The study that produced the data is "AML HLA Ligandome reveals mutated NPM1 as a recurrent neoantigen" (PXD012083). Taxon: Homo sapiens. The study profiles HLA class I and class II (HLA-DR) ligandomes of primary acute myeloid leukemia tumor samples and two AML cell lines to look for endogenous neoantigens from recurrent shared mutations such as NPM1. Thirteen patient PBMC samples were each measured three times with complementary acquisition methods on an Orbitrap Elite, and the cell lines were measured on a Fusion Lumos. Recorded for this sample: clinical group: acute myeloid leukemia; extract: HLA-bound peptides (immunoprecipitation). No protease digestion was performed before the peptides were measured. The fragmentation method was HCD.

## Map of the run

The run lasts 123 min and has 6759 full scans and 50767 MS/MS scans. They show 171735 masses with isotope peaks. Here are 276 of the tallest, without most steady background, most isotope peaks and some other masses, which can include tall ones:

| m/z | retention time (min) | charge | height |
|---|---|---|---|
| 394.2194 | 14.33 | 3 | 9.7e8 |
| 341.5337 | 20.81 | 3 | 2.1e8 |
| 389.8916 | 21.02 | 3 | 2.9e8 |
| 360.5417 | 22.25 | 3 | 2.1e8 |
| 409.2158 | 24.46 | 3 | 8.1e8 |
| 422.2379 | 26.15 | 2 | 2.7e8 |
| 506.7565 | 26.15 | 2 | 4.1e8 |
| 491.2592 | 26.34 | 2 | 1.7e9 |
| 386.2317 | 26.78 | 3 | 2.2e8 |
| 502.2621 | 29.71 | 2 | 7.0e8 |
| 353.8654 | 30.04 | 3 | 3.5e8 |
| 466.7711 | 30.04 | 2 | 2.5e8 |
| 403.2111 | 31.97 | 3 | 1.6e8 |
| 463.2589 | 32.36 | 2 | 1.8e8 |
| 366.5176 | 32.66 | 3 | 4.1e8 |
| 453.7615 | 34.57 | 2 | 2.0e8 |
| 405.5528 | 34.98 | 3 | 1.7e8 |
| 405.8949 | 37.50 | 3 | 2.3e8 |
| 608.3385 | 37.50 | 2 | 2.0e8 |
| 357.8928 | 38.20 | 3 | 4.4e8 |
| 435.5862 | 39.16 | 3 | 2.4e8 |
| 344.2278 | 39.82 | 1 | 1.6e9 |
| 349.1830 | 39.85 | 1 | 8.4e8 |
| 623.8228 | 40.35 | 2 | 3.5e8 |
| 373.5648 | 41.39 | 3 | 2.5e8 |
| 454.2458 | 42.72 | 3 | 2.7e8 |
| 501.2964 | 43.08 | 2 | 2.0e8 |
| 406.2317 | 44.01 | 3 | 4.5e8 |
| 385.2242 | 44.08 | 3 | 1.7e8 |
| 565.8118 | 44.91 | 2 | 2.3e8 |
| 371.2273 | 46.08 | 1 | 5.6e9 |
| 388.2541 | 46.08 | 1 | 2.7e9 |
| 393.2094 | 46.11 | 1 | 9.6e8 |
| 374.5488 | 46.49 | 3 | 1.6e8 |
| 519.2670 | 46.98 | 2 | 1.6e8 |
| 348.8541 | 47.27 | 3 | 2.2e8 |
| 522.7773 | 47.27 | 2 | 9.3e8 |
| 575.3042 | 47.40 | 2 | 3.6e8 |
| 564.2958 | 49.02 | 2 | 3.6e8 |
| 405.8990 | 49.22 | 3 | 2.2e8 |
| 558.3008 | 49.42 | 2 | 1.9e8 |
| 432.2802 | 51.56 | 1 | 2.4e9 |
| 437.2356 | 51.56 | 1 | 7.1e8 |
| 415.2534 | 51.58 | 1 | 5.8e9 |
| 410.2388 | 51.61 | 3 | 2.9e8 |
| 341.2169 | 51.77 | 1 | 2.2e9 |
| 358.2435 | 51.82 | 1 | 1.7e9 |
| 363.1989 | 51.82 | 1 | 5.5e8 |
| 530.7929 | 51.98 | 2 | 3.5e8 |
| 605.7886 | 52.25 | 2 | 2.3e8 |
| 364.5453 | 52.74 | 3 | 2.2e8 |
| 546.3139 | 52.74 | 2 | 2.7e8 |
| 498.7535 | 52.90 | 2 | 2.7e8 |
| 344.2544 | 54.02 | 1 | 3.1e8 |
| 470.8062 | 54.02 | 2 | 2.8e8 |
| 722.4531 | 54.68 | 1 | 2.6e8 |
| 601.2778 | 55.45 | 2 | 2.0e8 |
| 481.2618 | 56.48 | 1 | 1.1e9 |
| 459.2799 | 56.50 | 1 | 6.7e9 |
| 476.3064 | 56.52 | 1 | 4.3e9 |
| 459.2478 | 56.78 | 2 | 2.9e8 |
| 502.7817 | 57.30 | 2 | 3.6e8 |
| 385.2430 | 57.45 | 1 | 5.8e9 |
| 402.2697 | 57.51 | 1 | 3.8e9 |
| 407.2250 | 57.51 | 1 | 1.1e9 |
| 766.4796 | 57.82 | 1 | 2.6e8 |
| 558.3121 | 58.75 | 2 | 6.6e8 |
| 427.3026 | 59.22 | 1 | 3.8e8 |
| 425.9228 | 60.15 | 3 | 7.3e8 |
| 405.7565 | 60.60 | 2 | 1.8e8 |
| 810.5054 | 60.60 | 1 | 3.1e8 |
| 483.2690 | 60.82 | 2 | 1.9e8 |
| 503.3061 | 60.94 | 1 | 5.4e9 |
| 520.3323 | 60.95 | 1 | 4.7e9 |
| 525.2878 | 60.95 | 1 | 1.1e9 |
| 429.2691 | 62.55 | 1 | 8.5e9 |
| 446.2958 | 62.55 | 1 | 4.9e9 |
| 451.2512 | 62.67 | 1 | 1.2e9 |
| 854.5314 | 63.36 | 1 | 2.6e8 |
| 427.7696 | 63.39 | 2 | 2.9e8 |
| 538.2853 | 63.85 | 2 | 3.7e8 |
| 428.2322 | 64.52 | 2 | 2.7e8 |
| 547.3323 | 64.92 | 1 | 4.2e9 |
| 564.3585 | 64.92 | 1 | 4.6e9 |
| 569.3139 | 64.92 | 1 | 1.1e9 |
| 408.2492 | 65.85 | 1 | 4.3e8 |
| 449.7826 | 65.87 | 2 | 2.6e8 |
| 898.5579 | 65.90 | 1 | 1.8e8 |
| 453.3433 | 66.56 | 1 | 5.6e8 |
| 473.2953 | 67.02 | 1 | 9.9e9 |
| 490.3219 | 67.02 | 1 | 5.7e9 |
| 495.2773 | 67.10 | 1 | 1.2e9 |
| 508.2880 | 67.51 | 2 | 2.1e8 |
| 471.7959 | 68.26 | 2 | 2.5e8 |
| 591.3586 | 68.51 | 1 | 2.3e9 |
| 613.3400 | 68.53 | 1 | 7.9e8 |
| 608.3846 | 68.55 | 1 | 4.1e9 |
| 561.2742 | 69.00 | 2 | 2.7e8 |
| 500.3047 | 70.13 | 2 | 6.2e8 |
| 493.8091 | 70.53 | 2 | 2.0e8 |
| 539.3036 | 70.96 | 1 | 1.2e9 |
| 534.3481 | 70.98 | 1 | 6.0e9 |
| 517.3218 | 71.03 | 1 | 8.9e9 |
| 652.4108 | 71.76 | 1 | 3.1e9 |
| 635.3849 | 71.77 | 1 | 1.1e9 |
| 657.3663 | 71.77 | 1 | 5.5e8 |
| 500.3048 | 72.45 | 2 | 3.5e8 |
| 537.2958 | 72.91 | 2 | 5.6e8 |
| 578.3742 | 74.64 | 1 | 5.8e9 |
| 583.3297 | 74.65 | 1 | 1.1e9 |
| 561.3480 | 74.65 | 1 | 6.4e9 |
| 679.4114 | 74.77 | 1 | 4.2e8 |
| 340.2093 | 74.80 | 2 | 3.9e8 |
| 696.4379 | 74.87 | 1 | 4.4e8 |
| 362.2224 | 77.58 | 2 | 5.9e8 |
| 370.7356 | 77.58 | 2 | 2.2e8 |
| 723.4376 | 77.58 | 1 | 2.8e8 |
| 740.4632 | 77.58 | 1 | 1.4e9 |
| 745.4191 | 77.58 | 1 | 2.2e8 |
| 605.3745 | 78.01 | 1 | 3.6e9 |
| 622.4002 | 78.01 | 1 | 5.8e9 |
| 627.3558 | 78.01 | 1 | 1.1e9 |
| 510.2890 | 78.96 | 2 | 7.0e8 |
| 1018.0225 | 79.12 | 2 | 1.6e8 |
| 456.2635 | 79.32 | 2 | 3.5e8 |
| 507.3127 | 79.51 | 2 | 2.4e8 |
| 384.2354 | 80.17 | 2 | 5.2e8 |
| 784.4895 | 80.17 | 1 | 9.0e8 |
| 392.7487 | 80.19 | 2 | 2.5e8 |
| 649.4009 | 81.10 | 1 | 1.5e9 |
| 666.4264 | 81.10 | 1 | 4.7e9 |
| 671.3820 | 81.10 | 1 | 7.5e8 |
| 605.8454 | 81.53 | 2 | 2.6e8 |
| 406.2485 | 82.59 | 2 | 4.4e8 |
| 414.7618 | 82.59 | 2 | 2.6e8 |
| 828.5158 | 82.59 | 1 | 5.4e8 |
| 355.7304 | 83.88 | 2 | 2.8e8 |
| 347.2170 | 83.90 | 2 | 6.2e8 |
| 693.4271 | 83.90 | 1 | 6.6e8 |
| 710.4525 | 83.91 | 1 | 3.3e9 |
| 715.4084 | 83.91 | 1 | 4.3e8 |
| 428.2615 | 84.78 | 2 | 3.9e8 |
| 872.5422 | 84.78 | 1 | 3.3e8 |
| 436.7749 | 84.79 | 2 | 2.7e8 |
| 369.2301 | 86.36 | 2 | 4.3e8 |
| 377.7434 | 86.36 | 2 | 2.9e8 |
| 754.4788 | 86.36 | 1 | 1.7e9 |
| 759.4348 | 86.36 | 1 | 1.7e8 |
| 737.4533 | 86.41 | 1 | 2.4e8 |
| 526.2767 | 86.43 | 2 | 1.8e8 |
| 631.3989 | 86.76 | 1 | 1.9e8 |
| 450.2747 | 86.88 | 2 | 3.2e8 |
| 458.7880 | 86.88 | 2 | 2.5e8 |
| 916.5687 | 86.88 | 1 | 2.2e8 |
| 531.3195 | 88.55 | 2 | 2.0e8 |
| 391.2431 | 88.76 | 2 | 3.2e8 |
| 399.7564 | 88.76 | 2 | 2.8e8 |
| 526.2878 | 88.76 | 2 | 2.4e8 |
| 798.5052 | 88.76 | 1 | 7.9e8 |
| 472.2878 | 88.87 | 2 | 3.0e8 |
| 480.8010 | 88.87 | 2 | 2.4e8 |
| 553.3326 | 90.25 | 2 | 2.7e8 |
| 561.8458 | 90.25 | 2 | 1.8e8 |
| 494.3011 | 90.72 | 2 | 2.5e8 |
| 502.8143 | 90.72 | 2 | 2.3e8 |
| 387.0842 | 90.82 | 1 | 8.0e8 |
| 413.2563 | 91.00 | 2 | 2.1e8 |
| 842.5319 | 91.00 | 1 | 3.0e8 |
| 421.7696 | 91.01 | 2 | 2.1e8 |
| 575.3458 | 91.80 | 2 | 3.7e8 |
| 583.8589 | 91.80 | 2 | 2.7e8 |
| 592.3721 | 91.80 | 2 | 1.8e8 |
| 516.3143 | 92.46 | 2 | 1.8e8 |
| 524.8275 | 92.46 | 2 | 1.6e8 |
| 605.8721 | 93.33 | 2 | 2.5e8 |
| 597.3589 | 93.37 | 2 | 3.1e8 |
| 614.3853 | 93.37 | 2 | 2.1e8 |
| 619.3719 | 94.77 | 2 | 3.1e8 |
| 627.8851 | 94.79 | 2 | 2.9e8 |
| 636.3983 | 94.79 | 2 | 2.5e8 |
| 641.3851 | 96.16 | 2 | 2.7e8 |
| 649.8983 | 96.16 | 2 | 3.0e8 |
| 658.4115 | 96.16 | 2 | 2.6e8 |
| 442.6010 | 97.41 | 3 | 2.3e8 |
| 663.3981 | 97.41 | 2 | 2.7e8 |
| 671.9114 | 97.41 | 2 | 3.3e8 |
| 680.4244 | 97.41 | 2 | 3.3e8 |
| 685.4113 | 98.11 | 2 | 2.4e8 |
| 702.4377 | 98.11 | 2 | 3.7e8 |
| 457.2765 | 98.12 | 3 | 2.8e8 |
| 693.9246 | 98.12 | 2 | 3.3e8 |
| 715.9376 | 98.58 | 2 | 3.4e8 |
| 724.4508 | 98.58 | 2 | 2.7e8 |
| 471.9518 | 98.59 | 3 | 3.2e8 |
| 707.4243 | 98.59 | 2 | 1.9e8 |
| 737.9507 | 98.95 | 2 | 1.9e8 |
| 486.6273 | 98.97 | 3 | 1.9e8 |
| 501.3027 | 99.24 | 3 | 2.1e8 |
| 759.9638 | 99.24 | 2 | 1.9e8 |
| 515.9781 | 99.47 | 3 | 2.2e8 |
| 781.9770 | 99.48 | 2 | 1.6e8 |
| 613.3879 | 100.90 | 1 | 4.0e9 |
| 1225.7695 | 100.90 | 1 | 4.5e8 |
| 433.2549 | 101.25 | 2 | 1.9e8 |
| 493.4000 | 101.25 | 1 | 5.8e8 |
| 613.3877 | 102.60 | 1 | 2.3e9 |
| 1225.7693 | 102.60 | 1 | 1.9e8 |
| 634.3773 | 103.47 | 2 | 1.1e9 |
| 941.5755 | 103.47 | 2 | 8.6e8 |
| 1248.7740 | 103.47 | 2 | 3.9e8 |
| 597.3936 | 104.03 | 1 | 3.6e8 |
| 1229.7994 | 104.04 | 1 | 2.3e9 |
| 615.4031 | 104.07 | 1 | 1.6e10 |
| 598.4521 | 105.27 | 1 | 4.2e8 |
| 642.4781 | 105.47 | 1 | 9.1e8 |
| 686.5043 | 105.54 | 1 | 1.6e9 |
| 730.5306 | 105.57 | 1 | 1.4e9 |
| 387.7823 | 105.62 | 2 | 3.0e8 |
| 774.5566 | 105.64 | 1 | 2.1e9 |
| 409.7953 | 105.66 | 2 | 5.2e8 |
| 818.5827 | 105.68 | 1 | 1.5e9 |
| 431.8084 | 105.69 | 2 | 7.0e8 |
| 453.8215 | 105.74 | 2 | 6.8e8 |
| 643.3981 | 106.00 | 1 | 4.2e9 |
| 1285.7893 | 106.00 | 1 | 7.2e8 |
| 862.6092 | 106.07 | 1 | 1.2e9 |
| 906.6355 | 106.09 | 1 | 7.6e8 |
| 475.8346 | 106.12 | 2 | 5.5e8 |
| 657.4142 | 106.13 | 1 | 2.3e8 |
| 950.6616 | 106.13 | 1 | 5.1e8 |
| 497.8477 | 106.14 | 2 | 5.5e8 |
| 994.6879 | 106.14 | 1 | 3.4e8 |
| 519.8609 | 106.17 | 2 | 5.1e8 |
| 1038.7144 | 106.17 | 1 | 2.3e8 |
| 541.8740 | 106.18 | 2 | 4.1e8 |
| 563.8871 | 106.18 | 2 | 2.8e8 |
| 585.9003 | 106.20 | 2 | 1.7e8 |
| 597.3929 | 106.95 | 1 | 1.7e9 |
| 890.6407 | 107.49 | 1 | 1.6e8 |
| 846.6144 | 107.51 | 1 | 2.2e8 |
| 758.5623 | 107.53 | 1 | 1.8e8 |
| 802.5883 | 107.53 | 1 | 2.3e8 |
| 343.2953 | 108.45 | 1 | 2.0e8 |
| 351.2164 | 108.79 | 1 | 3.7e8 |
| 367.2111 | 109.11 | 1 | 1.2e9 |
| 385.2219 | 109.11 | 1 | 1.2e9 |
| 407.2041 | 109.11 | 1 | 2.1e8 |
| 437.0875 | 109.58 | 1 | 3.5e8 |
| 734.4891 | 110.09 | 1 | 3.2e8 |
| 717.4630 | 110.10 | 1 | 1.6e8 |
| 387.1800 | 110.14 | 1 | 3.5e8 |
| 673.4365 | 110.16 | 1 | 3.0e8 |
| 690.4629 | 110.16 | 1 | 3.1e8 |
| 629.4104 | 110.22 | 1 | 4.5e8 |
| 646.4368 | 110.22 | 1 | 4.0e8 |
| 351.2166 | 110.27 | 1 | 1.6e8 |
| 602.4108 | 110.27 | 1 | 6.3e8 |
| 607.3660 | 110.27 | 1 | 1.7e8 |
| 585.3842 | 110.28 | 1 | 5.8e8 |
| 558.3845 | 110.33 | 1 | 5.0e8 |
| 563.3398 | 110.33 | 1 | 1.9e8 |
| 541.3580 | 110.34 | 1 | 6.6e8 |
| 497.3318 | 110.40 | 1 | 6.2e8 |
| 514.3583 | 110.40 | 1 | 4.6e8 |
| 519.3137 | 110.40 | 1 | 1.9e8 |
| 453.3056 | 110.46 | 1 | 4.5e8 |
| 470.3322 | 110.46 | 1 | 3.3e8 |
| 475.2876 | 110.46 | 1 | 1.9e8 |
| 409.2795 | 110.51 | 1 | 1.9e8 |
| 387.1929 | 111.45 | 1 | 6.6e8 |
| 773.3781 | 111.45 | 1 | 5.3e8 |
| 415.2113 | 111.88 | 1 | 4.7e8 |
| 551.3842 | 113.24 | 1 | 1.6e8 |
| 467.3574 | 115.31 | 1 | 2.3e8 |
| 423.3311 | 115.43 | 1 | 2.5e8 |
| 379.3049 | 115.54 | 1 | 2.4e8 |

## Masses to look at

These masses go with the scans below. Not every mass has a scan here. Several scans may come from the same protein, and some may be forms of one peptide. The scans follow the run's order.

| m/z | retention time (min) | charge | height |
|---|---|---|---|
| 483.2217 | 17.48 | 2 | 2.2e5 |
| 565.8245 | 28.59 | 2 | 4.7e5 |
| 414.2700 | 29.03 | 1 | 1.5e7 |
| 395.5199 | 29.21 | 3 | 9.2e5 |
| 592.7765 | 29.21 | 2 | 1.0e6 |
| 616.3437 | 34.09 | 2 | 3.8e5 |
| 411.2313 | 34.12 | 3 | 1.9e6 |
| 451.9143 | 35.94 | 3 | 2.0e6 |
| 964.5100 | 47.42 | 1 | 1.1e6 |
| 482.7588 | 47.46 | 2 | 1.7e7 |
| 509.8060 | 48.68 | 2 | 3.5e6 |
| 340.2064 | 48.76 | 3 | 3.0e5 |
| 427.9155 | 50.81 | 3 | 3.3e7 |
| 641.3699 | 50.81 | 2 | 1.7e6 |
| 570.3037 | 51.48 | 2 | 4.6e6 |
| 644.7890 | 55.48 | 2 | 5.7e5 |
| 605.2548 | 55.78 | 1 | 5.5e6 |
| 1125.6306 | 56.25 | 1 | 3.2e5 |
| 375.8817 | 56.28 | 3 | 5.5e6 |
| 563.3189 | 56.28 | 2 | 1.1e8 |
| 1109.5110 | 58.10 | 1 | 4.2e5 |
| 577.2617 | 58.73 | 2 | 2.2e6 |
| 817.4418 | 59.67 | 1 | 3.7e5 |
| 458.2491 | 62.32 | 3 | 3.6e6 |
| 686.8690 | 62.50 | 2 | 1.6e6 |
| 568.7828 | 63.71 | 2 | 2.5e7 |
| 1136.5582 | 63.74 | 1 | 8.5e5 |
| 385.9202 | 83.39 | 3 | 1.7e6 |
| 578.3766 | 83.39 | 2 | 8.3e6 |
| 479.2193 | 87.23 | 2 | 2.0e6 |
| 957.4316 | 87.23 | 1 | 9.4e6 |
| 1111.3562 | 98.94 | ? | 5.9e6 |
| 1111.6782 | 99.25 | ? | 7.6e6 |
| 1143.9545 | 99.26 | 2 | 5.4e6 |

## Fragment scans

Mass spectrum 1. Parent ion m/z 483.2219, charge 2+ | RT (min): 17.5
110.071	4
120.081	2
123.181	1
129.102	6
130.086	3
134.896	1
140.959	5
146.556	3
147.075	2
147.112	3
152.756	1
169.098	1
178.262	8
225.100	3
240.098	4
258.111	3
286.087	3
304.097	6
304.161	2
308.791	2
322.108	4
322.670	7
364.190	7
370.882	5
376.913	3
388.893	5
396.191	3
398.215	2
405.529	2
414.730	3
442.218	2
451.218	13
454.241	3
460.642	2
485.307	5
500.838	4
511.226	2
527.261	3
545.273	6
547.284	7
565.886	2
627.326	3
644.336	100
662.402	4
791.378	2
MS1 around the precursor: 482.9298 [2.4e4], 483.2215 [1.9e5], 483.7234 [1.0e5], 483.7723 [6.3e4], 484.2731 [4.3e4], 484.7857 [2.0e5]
Candidate sequences: {"SSM(ox)PEDRK": "45%", "SSM(ox)PGSREV": "40%"}
Explained peaks (best match):
mz,ion
644.34,y5
547.28,y4
364.19,y6-64^2+
322.67,y5^2+
129.10,y1-18
304.10,b3-18
322.11,b3
147.11,y1
258.11,b3-64
396.19,y6^2+
130.09,y1-17
791.38,y6
147.08,a2

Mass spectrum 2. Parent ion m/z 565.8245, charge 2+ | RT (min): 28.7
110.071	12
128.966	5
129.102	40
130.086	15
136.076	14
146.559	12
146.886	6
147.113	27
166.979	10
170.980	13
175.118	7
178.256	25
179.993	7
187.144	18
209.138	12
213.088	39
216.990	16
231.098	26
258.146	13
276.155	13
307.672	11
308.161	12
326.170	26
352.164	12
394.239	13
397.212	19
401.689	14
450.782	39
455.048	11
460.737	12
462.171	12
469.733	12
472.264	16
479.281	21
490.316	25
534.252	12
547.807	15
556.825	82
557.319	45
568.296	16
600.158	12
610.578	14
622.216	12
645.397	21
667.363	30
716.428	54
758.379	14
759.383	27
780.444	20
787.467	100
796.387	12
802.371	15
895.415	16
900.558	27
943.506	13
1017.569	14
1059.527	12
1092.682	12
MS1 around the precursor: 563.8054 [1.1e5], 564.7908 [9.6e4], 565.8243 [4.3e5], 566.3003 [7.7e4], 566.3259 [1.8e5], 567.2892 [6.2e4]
Candidate sequences: {"ETIAAKQIEK": "99%"}
Explained peaks:
mz,ion
787.47,y7
556.83,precursor-18^2+
716.43,y6
557.32,precursor-17^2+
129.10,y1-18
213.09,b2-18
450.78,y8^2+
900.56,y8
147.11,y1
326.17,b3-18
231.10,b2
645.40,y5
397.21,b4-18
130.09,y1-17
394.24,y7^2+
276.16,y2
258.15,y2-18

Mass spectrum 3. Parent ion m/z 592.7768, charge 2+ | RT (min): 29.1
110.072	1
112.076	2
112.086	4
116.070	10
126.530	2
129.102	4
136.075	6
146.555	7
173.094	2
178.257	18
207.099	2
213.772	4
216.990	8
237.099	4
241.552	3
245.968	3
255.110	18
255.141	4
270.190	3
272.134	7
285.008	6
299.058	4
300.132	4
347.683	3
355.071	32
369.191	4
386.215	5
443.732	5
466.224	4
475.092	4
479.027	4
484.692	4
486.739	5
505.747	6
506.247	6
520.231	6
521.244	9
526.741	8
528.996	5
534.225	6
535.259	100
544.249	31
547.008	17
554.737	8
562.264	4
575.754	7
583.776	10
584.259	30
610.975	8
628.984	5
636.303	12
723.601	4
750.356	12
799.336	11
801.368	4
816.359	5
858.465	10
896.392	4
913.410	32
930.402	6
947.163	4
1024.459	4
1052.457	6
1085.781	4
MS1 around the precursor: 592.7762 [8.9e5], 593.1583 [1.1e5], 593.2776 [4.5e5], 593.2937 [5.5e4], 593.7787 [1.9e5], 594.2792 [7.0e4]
Candidate sequences: {"DRYNSYNRP": "99%"}
Explained peaks:
mz,ion
535.26,y8^2+
913.41,y7
584.26,precursor-17^2+
255.11,b2-17
750.36,y6
636.30,y5
799.34,b6
583.78,precursor-18^2+
116.07,y1
521.24,int RYNS
272.13,b2
136.08,imm. Y
1052.46,b8-17
386.22,y3
255.14,y2-17
369.19,y3-17
896.39,y7-17
112.09,imm. R-17

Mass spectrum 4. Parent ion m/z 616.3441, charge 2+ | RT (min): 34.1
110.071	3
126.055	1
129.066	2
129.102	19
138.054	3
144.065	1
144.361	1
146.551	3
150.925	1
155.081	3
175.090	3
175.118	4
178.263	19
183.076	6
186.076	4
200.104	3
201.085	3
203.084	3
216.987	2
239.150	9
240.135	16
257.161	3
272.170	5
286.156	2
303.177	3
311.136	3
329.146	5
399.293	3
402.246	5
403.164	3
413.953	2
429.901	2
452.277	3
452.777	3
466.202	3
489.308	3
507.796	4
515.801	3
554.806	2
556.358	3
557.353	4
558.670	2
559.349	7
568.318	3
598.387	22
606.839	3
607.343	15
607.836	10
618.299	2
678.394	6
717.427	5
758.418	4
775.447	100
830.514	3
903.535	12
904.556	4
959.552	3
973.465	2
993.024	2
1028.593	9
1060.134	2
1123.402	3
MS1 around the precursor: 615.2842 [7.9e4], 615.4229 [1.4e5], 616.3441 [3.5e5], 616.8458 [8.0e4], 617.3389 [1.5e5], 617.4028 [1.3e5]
Candidate sequences: {"EAQKPYLVQR": "99%"}
Explained peaks:
mz,ion
775.45,y6
607.34,precursor-18^2+
903.54,y7
607.84,precursor-17^2+
183.08,b2-18
678.39,y5
402.25,y3
329.15,b3
175.12,y1
758.42,y6-17
507.80,y8-17^2+
452.78,y7^2+ isotope
257.16,int QK
311.14,b3-18
452.28,y7^2+
201.09,b2
200.10,int AQ
303.18,y2
286.16,y2-17

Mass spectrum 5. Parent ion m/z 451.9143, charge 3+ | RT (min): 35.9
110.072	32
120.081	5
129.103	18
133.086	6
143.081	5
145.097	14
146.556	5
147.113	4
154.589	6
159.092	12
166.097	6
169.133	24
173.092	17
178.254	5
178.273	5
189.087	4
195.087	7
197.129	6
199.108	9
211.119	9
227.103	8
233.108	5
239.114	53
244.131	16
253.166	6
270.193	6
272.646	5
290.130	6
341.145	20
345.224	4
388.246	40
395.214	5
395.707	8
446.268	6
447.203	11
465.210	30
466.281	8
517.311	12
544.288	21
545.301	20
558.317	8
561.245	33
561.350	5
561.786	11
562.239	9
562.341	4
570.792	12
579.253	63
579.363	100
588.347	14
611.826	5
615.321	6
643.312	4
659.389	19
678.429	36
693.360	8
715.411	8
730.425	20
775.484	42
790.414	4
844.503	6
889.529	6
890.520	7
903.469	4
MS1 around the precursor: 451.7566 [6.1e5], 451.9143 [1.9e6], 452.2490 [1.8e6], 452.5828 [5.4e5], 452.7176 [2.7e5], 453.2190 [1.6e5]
Candidate sequences: {"HTPENPVIRYK": "99%"}
Explained peaks:
mz,ion
579.36,y4
579.25,b5
239.11,b2
775.48,y6
388.25,y6^2+
678.43,y5
561.25,b5-18
110.07,imm. H
465.21,b4
169.13,int PV-28
341.15,int PEN
129.10,y1-18
447.20,b4-18
199.11,int TP
211.12,a2
227.10,int PE
466.28,y3
558.32,y9^2+
290.13,b5^2+
889.53,y7
270.19,int IR
197.13,int PV
561.35,y4-18
233.11,b4^2+
562.34,y4-17
147.11,y1

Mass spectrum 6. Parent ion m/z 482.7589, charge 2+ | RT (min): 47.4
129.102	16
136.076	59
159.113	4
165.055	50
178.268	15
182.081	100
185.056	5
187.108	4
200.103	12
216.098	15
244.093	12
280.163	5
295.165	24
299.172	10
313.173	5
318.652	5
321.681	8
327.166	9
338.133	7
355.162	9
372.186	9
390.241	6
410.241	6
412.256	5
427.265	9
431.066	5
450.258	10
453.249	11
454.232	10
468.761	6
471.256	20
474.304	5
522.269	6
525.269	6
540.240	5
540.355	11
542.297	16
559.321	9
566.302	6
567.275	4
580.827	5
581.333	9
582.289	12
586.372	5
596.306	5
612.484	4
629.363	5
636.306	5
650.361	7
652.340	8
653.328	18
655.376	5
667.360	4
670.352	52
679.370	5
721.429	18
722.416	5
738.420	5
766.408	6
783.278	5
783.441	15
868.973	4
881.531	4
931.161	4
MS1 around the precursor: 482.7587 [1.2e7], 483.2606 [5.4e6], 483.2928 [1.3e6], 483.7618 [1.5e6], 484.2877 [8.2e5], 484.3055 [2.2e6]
Candidate sequences: {"NEKVAQLY": "99%"}
Explained peaks:
mz,ion
182.08,y1
136.08,imm. Y
670.35,b6
295.17,y2
471.26,b4
653.33,b6-17
721.43,y6
542.30,b5
216.10,a2
783.44,b7
244.09,b2
200.10,int AQ
453.25,b4-18
454.23,b4-17
299.17,int VAQ
327.17,b6-17^2+
355.16,b3-17
427.27,int KVAQ
372.19,b3
652.34,b6-18
766.41,b7-17
525.27,b5-17
412.26,int VAQL

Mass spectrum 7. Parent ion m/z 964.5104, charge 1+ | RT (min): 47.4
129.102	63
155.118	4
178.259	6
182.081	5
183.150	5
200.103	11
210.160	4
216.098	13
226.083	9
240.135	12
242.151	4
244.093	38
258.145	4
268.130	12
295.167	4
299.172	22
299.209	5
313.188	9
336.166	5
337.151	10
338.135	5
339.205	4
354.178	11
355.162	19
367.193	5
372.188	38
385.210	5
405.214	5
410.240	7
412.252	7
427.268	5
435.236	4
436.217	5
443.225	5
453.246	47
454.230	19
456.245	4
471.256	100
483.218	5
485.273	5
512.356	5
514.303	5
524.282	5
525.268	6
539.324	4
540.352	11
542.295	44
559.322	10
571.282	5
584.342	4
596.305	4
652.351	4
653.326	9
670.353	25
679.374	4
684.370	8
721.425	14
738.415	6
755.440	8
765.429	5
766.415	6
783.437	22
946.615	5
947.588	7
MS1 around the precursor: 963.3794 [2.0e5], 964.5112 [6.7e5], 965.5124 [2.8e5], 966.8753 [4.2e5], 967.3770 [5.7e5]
The same neutral mass as scan 6, at another charge and at about the same time. Shared peaks include that scan's b3, b4, b5, b6, b7, y1, y2 and y6.
Candidate sequences: {"NEKVAQLY": "99%"}
Explained peaks:
mz,ion
471.26,b4
453.25,b4-18
542.30,b5
372.19,b3
244.09,b2
670.35,b6
299.17,int VAQ
783.44,b7
454.23,b4-17
721.43,y6
216.10,a2
240.14,int EK-18
200.10,int AQ
313.19,int AQL
653.33,b6-17
755.44,a7
412.25,int VAQL
525.27,b5-17
766.42,b7-17
765.43,b7-18
524.28,b5-18
427.27,int KVAQ
405.21,y3-18
182.08,y1
299.21,int KVA
242.15,int QL
295.17,y2
258.15,int EK

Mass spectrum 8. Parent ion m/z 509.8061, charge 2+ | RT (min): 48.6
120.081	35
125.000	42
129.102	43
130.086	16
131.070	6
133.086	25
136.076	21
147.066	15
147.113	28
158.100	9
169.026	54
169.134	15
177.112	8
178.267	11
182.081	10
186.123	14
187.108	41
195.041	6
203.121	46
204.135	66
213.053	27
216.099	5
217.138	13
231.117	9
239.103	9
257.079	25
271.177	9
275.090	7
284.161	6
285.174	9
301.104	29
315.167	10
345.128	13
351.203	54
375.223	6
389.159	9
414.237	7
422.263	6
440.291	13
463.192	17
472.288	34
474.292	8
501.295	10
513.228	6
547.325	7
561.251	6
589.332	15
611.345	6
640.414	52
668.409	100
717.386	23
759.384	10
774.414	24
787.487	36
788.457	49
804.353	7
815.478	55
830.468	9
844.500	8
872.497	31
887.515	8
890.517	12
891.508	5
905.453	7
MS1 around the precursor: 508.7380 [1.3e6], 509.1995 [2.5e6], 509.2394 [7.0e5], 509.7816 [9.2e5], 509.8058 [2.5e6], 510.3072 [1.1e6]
Candidate sequences: {"RLTTPVFGK": "99%"}
Explained peaks:
mz,ion
668.41,b6
204.14,y2
815.48,b7
351.20,y3
640.41,a6
129.10,y1-18
187.11,y2-17
787.49,a7
120.08,imm. F
472.29,b4
872.50,b8
147.11,y1
130.09,y1-17
186.12,y2-18
501.30,precursor-17^2+
285.17,b5^2+
844.50,y8-18
547.33,y5

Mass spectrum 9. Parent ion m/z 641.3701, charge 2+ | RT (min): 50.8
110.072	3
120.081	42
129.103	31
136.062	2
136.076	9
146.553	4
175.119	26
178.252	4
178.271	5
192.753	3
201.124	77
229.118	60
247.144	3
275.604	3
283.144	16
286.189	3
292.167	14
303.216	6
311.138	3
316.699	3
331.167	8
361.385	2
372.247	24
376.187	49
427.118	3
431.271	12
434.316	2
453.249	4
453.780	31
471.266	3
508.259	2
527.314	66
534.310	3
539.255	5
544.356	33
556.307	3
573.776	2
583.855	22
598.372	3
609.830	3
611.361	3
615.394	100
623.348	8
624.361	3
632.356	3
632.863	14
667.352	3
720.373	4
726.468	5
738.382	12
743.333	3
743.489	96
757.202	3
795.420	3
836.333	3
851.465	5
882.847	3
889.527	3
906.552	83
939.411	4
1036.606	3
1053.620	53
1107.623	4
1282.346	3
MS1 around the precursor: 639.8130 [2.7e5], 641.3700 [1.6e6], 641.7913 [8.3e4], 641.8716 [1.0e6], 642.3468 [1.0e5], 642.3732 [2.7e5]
Candidate sequences: {"DIFYKAIQKR": "99%"}
Explained peaks:
mz,ion
615.39,y5
743.49,y6
906.55,y7
201.12,a2
527.31,y8^2+
229.12,b2
1053.62,y8
376.19,b3
120.08,imm. F
544.36,y4
453.78,y7^2+
175.12,y1
372.25,y6^2+
583.86,y9^2+
283.14,int FY-28
292.17,int YK
431.27,y3
738.38,b6
136.08,imm. Y
303.22,y2
851.47,b7
539.26,b4
726.47,y6-17
720.37,b6-18
1107.62,b9
667.35,b5
311.14,int FY
598.37,y5-17
889.53,y7-17
286.19,y2-17

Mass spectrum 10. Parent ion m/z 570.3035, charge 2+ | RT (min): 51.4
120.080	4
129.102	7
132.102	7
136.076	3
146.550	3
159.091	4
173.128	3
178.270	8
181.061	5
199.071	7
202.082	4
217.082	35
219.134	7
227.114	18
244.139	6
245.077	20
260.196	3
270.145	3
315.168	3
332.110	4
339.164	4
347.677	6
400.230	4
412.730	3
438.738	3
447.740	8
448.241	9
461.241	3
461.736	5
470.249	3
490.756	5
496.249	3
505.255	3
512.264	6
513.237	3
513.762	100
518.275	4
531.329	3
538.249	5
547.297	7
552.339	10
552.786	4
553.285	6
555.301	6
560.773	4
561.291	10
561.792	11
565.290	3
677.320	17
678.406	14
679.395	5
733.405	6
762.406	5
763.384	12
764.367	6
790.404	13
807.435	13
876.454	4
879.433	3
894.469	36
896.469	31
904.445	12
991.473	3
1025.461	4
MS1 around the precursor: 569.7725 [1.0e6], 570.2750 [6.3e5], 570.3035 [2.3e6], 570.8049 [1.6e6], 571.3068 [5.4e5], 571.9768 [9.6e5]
Candidate sequences: {"SRYMRINSL": "99%"}
Explained peaks:
mz,ion
896.47,y7
227.11,b2-17
677.32,b5-17
790.40,b6-17
807.44,b6
904.45,b7-17
561.79,precursor-17^2+
561.29,precursor-18^2+
219.13,y2
132.10,y1
733.41,y6
244.14,b2
347.68,b5^2+
538.25,b4
518.28,y8-17^2+
339.16,b5-17^2+
879.43,y7-17
496.25,b8-17^2+
315.17,y3-18
991.47,b8-17
461.24,b7^2+
136.08,imm. Y

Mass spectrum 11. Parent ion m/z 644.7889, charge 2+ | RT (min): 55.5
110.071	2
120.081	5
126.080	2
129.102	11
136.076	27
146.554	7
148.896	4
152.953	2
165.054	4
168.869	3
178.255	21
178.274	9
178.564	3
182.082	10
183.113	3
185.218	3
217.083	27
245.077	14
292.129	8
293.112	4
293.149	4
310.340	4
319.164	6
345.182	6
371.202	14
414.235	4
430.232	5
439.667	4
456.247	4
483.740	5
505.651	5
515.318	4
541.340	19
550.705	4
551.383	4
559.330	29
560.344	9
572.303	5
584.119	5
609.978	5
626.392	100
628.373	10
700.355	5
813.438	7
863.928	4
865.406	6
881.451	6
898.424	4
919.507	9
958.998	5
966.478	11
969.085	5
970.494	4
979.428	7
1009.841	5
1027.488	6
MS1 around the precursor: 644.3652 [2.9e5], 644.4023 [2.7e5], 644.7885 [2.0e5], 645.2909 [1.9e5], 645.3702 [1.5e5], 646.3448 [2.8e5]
Candidate sequences: {"DEYSKELNQY": "90%"}
Explained peaks:
mz,ion
136.08,imm. Y
217.08,a2
245.08,b2
182.08,y1
292.13,y2-18
979.43,b8
865.41,b7
881.45,y7
1027.49,y8-17
293.11,y2-17

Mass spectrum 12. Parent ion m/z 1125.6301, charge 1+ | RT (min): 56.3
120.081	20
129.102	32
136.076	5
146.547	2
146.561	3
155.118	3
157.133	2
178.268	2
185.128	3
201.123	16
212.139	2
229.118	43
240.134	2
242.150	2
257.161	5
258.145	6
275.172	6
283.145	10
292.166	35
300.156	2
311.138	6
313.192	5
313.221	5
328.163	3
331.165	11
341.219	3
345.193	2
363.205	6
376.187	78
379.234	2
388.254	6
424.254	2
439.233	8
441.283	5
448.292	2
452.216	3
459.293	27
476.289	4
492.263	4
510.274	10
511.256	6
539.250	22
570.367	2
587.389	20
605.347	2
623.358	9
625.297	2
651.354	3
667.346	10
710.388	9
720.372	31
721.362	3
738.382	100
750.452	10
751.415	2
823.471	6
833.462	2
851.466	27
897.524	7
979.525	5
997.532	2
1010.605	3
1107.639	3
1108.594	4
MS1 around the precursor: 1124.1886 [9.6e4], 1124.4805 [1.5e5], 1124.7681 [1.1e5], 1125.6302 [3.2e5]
Relative to scan 9, the neutral mass is about 156.10 Da lighter. The peaks in common include that scan's b2, b3, b4, b5, b6 and b7. Shifted by that mass: scan 9's y3 to 275.17 (y2 here), y4 to 388.25 (y3 here), y5 to 459.29 (y4 here), y6 to 587.39 (y5 here), y7 to 750.45 (y6 here).
Candidate sequences: {"DIFYKAIQK": "99%"}
Explained peaks:
mz,ion
738.38,b6
376.19,b3
229.12,b2
292.17,int YK
129.10,y1-18
720.37,b6-18
851.47,b7
459.29,y4
539.25,b4
120.08,imm. F
587.39,y5
201.12,a2
510.27,int FYKA
667.35,b5
750.45,y6
283.15,int FY-28
710.39,a6
439.23,int FYK
897.52,y7
823.47,a7
311.14,int FY
511.26,a4
388.25,y3
275.17,y2
363.21,int YKA
136.08,imm. Y
441.28,y4-18
257.16,y2-18
979.53,b8
476.29,int YKAI
1010.61,y8
185.13,int AI
721.36,b6-17
157.13,int AI-28
570.37,y5-17
242.15,int IQ
833.46,b7-18

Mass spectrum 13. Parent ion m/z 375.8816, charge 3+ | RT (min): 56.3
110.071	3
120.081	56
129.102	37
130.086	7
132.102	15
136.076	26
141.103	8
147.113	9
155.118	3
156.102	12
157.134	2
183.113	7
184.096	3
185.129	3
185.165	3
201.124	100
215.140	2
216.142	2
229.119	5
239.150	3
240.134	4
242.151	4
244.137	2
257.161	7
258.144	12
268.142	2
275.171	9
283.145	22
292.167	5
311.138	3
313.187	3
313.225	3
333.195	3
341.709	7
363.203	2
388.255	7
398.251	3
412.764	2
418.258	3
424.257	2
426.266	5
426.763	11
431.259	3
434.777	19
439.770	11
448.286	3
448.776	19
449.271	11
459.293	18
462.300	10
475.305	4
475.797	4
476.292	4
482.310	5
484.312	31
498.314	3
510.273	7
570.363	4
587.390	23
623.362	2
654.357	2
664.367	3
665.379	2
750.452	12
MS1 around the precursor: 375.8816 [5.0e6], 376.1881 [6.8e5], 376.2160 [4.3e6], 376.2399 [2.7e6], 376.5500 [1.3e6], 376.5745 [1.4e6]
Same neutral mass as scan 12, at another charge and at about the same time. Recurring here: scan 12's b2, y2, y3, y4, y5 and y6.
Candidate sequences: {"DIFYKAIQK": "99%"}
Explained peaks:
mz,ion
201.12,a2
120.08,imm. F
129.10,y1-18
136.08,imm. Y
587.39,y5
283.15,int FY-28
459.29,y4
258.14,y2-17
750.45,y6
275.17,y2
147.11,y1
257.16,y2-18
510.27,int FYKA
130.09,y1-17
388.26,y3
292.17,int YK
229.12,b2
570.36,y5-17
242.15,int IQ
313.23,int KAI
313.19,int AIQ
311.14,int FY
185.13,int AI
157.13,int AI-28
363.20,int YKA

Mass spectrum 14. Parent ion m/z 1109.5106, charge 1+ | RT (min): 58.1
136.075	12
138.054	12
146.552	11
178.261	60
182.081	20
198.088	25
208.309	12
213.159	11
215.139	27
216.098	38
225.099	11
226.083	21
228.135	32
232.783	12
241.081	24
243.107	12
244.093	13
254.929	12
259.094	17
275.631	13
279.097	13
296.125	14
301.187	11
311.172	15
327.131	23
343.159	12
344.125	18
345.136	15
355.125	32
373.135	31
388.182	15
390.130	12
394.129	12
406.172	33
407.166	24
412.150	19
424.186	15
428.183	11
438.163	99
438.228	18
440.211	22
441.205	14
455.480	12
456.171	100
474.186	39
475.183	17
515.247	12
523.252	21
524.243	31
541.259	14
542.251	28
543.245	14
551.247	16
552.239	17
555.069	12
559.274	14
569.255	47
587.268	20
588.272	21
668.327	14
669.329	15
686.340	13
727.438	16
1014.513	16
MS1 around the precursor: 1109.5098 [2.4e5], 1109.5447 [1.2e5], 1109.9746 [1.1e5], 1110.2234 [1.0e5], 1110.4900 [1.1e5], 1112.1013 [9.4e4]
Candidate sequences: {"EENTLVQNY": "99%"}
Explained peaks:
mz,ion
456.17,b4-18
569.26,b5-18
474.19,b4
406.17,y3-18
373.14,b3
523.25,y4
182.08,y1
587.27,b5
259.09,b2
424.19,y3
345.14,a3
668.33,b6-18
559.27,a5
296.13,y2
686.34,b6
136.08,imm. Y

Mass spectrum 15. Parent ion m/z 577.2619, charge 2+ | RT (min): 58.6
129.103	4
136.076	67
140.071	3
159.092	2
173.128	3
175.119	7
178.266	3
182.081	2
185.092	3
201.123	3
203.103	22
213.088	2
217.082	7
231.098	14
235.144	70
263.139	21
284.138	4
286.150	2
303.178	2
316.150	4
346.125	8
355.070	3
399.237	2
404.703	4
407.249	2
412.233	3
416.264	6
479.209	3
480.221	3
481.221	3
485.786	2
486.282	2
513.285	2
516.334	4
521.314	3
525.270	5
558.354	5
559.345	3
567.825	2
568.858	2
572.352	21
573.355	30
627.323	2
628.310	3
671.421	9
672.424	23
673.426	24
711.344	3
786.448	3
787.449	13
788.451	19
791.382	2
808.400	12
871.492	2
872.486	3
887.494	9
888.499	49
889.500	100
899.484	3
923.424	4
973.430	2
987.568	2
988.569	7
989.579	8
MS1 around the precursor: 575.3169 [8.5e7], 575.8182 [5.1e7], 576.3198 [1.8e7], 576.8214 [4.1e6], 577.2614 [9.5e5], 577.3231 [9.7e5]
Candidate sequences: {"TEDPWKTNY": "99%"}
Explained peaks:
mz,ion
136.08,imm. Y
203.10,a2
263.14,y4^2+
231.10,b2
808.40,y6
346.13,b3
525.27,y4
404.70,y6^2+
923.42,y7
412.23,int PWK
711.34,y5
513.29,int PWKT
627.32,int PWKTN
213.09,b2-18
182.08,y1
159.09,imm. W

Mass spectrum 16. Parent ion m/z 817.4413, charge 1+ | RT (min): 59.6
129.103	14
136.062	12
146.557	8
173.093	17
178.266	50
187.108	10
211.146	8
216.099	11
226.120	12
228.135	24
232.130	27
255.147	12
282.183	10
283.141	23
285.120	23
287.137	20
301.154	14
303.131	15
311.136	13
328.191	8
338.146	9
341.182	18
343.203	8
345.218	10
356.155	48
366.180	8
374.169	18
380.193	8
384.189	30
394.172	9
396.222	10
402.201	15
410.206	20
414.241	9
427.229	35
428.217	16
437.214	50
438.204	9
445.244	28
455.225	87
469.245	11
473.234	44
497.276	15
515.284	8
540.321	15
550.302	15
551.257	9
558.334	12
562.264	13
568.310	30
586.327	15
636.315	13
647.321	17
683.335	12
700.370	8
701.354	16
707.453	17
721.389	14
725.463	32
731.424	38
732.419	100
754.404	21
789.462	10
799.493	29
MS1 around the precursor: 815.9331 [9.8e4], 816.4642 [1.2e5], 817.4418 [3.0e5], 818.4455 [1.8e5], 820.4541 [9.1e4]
Candidate sequences: {"ATGGSVLNV": "60%", "ATQTAIAAA": "35%"}
Explained peaks (best match):
mz,ion
455.23,b6-18
356.16,b5-18
473.23,b6
568.31,b7-18
445.24,a6
232.13,y2
287.14,b4
374.17,b5
173.09,b2
586.33,b7
303.13,int TGGS
301.15,int GGSV
683.34,b8-17
216.10,int TGG
345.22,y3
700.37,b8

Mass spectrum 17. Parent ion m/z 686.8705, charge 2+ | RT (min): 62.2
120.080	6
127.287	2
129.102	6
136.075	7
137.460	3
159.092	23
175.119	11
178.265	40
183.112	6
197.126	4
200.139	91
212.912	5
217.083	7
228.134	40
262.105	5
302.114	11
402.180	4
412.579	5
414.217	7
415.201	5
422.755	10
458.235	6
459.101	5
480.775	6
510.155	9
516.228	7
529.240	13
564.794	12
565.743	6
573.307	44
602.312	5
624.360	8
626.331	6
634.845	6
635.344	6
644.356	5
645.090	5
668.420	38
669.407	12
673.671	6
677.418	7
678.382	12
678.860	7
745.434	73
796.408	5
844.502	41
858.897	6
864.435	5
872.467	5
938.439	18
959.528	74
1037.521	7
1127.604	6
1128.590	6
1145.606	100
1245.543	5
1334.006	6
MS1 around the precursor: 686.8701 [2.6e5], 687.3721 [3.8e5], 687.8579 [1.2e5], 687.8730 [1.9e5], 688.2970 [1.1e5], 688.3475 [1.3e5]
Candidate sequences: {"NIWDVGGQKSLR": "90%"}
Explained peaks:
mz,ion
1145.61,y10
200.14,a2
959.53,y9
745.43,y7
573.31,y10^2+
844.50,y8
228.13,b2
159.09,imm. W
529.24,b4
564.79,y10-17^2+
175.12,y1
302.11,int WD
422.76,y8^2+
414.22,b3
1128.59,y10-17
1127.60,y10-18
415.20,int IWD

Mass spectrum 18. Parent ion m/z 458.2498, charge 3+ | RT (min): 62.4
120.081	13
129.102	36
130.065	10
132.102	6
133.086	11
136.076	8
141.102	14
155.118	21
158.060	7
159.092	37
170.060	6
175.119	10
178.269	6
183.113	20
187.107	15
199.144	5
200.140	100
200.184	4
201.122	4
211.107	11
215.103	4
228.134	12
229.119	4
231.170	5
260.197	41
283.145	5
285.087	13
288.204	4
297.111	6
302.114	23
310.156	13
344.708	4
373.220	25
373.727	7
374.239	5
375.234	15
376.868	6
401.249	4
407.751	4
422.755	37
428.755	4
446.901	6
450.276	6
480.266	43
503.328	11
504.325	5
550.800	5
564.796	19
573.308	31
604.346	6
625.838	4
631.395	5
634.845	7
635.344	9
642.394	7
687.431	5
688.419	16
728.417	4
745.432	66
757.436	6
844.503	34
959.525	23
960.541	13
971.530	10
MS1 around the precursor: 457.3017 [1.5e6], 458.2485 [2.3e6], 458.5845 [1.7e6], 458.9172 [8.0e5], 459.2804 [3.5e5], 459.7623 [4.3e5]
Same neutral mass as scan 17, at another charge and at about the same time. Shared peaks include scan 17's b2, y1, y7, y8, y8^2+, y9 and y10^2+.
Candidate sequences: {"NIWDVGGQKSLR": "99%"}
Explained peaks:
mz,ion
200.14,a2
745.43,y7
480.27,y9^2+
422.76,y8^2+
159.09,imm. W
844.50,y8
573.31,y10^2+
373.22,y7^2+
959.53,y9
302.11,int WD
183.11,int SL-18
564.80,y10-17^2+
375.23,y3
187.11,int DV-28
228.13,b2
503.33,y4
211.11,b2-17
175.12,y1
631.40,y5
344.71,y6^2+
288.20,y2
201.12,int SL
215.10,int DV

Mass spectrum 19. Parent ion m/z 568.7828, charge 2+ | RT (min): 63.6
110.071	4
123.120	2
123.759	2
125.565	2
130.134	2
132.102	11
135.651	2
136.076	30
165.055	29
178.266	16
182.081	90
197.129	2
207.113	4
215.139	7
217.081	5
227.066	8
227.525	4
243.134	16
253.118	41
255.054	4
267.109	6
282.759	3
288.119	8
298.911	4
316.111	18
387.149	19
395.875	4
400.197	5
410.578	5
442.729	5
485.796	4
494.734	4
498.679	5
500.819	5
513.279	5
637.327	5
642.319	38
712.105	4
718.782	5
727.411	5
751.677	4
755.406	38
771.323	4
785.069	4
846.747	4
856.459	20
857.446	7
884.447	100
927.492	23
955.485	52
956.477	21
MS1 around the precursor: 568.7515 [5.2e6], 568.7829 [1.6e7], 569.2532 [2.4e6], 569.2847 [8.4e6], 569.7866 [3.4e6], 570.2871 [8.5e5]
Candidate sequences: {"NERLELEAY": "99%"}
Explained peaks:
mz,ion
884.45,b7
182.08,y1
955.49,b8
253.12,y2
642.32,b5
755.41,b6
136.08,imm. Y
927.49,a8
856.46,a7
243.13,int LE
227.07,b2-17
215.14,int LE-28
442.73,b7^2+
513.28,b4
400.20,b3
727.41,a6

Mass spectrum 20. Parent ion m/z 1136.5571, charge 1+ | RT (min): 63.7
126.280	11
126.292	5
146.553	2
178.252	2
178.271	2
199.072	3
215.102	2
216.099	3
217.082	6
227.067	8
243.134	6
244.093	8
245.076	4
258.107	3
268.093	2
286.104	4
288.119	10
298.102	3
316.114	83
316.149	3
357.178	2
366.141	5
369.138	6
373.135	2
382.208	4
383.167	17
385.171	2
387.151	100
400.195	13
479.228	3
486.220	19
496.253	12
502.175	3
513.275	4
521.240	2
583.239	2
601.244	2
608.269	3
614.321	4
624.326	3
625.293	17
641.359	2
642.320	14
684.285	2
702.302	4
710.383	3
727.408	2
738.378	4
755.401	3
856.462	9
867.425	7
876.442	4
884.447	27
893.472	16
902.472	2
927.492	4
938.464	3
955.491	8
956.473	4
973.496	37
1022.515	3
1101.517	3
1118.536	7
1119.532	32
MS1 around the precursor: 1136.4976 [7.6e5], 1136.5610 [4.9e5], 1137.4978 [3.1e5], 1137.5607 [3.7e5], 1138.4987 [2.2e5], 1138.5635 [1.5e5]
Same neutral mass as scan 19, in a different charge state and at about the same time. Shared peaks include that scan's b3, b4, b5, b6, b7 and b8.
Candidate sequences: {"NERLELEAY": "99%"}
Explained peaks:
mz,ion
1119.53,precursor-17
884.45,b7
625.29,b5-17
893.47,y7
642.32,b5
400.20,b3
496.25,b4-17
244.09,b2
955.49,b8
1118.54,precursor-18
867.43,b7-17
927.49,a8
876.44,y7-17
614.32,a5
738.38,b6-17
513.28,b4
755.40,b6
1022.52,y8
938.46,b8-17
216.10,a2
727.41,a6

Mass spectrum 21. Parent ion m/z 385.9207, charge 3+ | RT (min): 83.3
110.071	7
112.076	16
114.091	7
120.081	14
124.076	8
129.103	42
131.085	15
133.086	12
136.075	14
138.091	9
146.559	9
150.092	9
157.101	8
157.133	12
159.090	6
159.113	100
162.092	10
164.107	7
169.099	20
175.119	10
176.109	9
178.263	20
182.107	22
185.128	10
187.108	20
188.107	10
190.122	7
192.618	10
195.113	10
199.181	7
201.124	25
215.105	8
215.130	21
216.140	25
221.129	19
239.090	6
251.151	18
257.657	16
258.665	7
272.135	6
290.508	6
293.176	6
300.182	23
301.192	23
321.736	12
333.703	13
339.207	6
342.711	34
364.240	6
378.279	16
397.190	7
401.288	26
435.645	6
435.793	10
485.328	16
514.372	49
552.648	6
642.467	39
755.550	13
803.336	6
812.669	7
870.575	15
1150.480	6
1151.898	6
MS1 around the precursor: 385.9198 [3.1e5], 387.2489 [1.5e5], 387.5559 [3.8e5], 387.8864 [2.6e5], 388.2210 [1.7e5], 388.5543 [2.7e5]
Candidate sequences: {"SVVDIKLLLR": "99%"}
Explained peaks:
mz,ion
159.11,a2
514.37,y4
642.47,y5
401.29,y3
187.11,b2
169.10,b2-18
378.28,y6^2+
485.33,y8^2+
870.58,y7
755.55,y6
321.74,y5^2+
435.79,y7^2+
175.12,y1

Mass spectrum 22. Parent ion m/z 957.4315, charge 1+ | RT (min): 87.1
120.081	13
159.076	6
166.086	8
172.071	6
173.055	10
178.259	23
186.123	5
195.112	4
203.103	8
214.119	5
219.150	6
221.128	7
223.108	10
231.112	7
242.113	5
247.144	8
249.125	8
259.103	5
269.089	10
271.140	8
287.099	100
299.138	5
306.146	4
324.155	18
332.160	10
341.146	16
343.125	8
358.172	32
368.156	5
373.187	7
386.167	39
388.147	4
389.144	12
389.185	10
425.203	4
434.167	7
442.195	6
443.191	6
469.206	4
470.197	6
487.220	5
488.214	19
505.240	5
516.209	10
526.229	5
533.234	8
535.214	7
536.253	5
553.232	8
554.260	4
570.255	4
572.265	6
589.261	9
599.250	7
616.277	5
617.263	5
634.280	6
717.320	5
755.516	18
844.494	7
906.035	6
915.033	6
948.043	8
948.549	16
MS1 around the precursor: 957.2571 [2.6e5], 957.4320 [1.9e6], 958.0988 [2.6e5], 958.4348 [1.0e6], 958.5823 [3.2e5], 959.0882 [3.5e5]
Candidate sequences: {"DGNVFTTGF": "99%"}
Explained peaks:
mz,ion
287.10,b3
386.17,b4
358.17,a4
324.16,y3
120.08,imm. F
223.11,y2
516.21,b5-17
173.06,b2
533.23,b5
166.09,y1
249.13,int FT
247.14,int VF
271.14,int GNV
203.10,int TT
231.11,int FT-18
221.13,int FT-28
572.27,y5
219.15,int VF-28
159.08,int TG
172.07,int GN
634.28,b6
616.28,b6-18
617.26,b6-17
259.10,a3
186.12,int NV-28
717.32,b7-18
368.16,b4-18
214.12,int NV
505.24,a5
306.15,y3-18
425.20,y4
554.26,y5-18

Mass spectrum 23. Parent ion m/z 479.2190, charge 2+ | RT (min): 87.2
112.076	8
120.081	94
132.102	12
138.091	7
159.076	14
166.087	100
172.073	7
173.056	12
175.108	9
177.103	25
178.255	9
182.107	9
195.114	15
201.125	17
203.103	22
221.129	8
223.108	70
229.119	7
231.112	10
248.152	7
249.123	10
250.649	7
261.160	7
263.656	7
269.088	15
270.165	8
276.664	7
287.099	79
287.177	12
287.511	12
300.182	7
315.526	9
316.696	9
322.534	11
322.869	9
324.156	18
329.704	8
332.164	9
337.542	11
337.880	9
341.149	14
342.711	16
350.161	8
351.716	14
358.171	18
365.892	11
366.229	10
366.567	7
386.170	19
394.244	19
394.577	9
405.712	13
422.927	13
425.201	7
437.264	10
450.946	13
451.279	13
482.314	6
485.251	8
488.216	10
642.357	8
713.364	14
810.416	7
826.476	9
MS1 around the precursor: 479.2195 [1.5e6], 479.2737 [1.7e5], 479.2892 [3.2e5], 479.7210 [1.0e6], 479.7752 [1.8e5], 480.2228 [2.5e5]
Same neutral mass as scan 22, in a different charge state and at about the same time. Recurring here: scan 22's b2, b3, b4, y1, y2, y3 and y4.
Candidate sequences: {"DGNVFTTGF": "99%"}
Explained peaks:
mz,ion
166.09,y1
120.08,imm. F
287.10,b3
223.11,y2
203.10,int TT
386.17,b4
358.17,a4
324.16,y3
269.09,b3-18
159.08,int TG
173.06,b2
231.11,int FT-18
249.12,int FT
175.11,int TT-28
221.13,int FT-28
425.20,y4
172.07,int GN

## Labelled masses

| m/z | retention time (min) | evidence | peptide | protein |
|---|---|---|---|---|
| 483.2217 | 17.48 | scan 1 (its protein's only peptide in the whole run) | SSM(ox)PEDRK (only a guess) | CACNA1S, if the peptide is right (rests on one peptide) |
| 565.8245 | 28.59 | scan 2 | ETIAAKQIEK | SGSM3 |
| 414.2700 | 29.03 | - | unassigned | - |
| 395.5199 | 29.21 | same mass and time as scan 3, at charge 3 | DRYNSYNRP | ZC3H4 |
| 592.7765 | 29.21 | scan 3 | DRYNSYNRP | ZC3H4 |
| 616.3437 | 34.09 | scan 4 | EAQKPYLVQR | BTAF1 |
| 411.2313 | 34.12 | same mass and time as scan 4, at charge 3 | EAQKPYLVQR | BTAF1 |
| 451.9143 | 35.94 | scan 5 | HTPENPVIRYK | CYP51A1 |
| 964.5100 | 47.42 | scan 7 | NEKVAQLY | CYP51A1 |
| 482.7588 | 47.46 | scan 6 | NEKVAQLY | CYP51A1 |
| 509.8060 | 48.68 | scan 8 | RLTTPVFGK | CYP51A1 |
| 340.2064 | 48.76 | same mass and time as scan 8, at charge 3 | RLTTPVFGK | CYP51A1 |
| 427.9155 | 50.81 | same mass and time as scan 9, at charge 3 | DIFYKAIQKR | CYP51A1 |
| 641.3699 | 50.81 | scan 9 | DIFYKAIQKR | CYP51A1 |
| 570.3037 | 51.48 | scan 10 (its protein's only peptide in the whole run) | SRYMRINSL | PIGL (rests on one peptide) |
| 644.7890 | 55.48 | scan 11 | DEYSKELNQY | ZC3H4 |
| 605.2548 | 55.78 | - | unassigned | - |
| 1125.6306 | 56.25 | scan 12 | DIFYKAIQK | CYP51A1 |
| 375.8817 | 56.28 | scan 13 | DIFYKAIQK | CYP51A1 |
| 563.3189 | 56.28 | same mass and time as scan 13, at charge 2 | DIFYKAIQK | CYP51A1 |
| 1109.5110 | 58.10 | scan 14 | EENTLVQNY | BTAF1 |
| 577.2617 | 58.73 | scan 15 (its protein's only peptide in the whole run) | TEDPWKTNY | ESD (rests on one peptide) |
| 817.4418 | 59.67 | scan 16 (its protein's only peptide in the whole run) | ATGGSVLNV (uncertain) | RSRC2, if the peptide is right (rests on one peptide) |
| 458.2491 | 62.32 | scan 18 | NIWDVGGQKSLR | ARL2 |
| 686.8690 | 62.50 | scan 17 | NIWDVGGQKSLR | ARL2 |
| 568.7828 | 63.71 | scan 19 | NERLELEAY | TERF2IP |
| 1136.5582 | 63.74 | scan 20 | NERLELEAY | TERF2IP |
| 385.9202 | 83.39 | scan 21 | SVVDIKLLLR | SGSM3 |
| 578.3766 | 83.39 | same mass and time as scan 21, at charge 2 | SVVDIKLLLR | SGSM3 |
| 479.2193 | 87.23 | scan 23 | DGNVFTTGF | CORO1C |
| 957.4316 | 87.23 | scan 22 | DGNVFTTGF | CORO1C |
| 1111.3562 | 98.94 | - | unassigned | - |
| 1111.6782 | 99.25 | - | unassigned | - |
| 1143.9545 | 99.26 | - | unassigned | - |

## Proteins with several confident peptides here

- Scans 2 and 21: 2 peptides of Small G protein signaling modulator 3 (SGSM3, Q96HU1). These scans cover residues 152-161 and 287-296 of its 749 residues.
- Scans 3 and 11: 2 peptides of Zinc finger CCCH domain-containing protein 4 (ZC3H4, Q9UPT8). These scans cover residues 304-313 and 1213-1221 of its 1303 residues.
- Scans 4 and 14: 2 peptides of TATA-binding protein-associated factor 172 (BTAF1, O14981). These scans cover residues 888-896 and 1015-1024 of its 1849 residues.
- Scans 5, 6, 7, 8, 9, 12 and 13: 5 peptides of Lanosterol 14-alpha demethylase (CYP51A1, Q16850). These scans cover residues 139-147, 226-233, 268-277 and 495-505 of its 509 residues.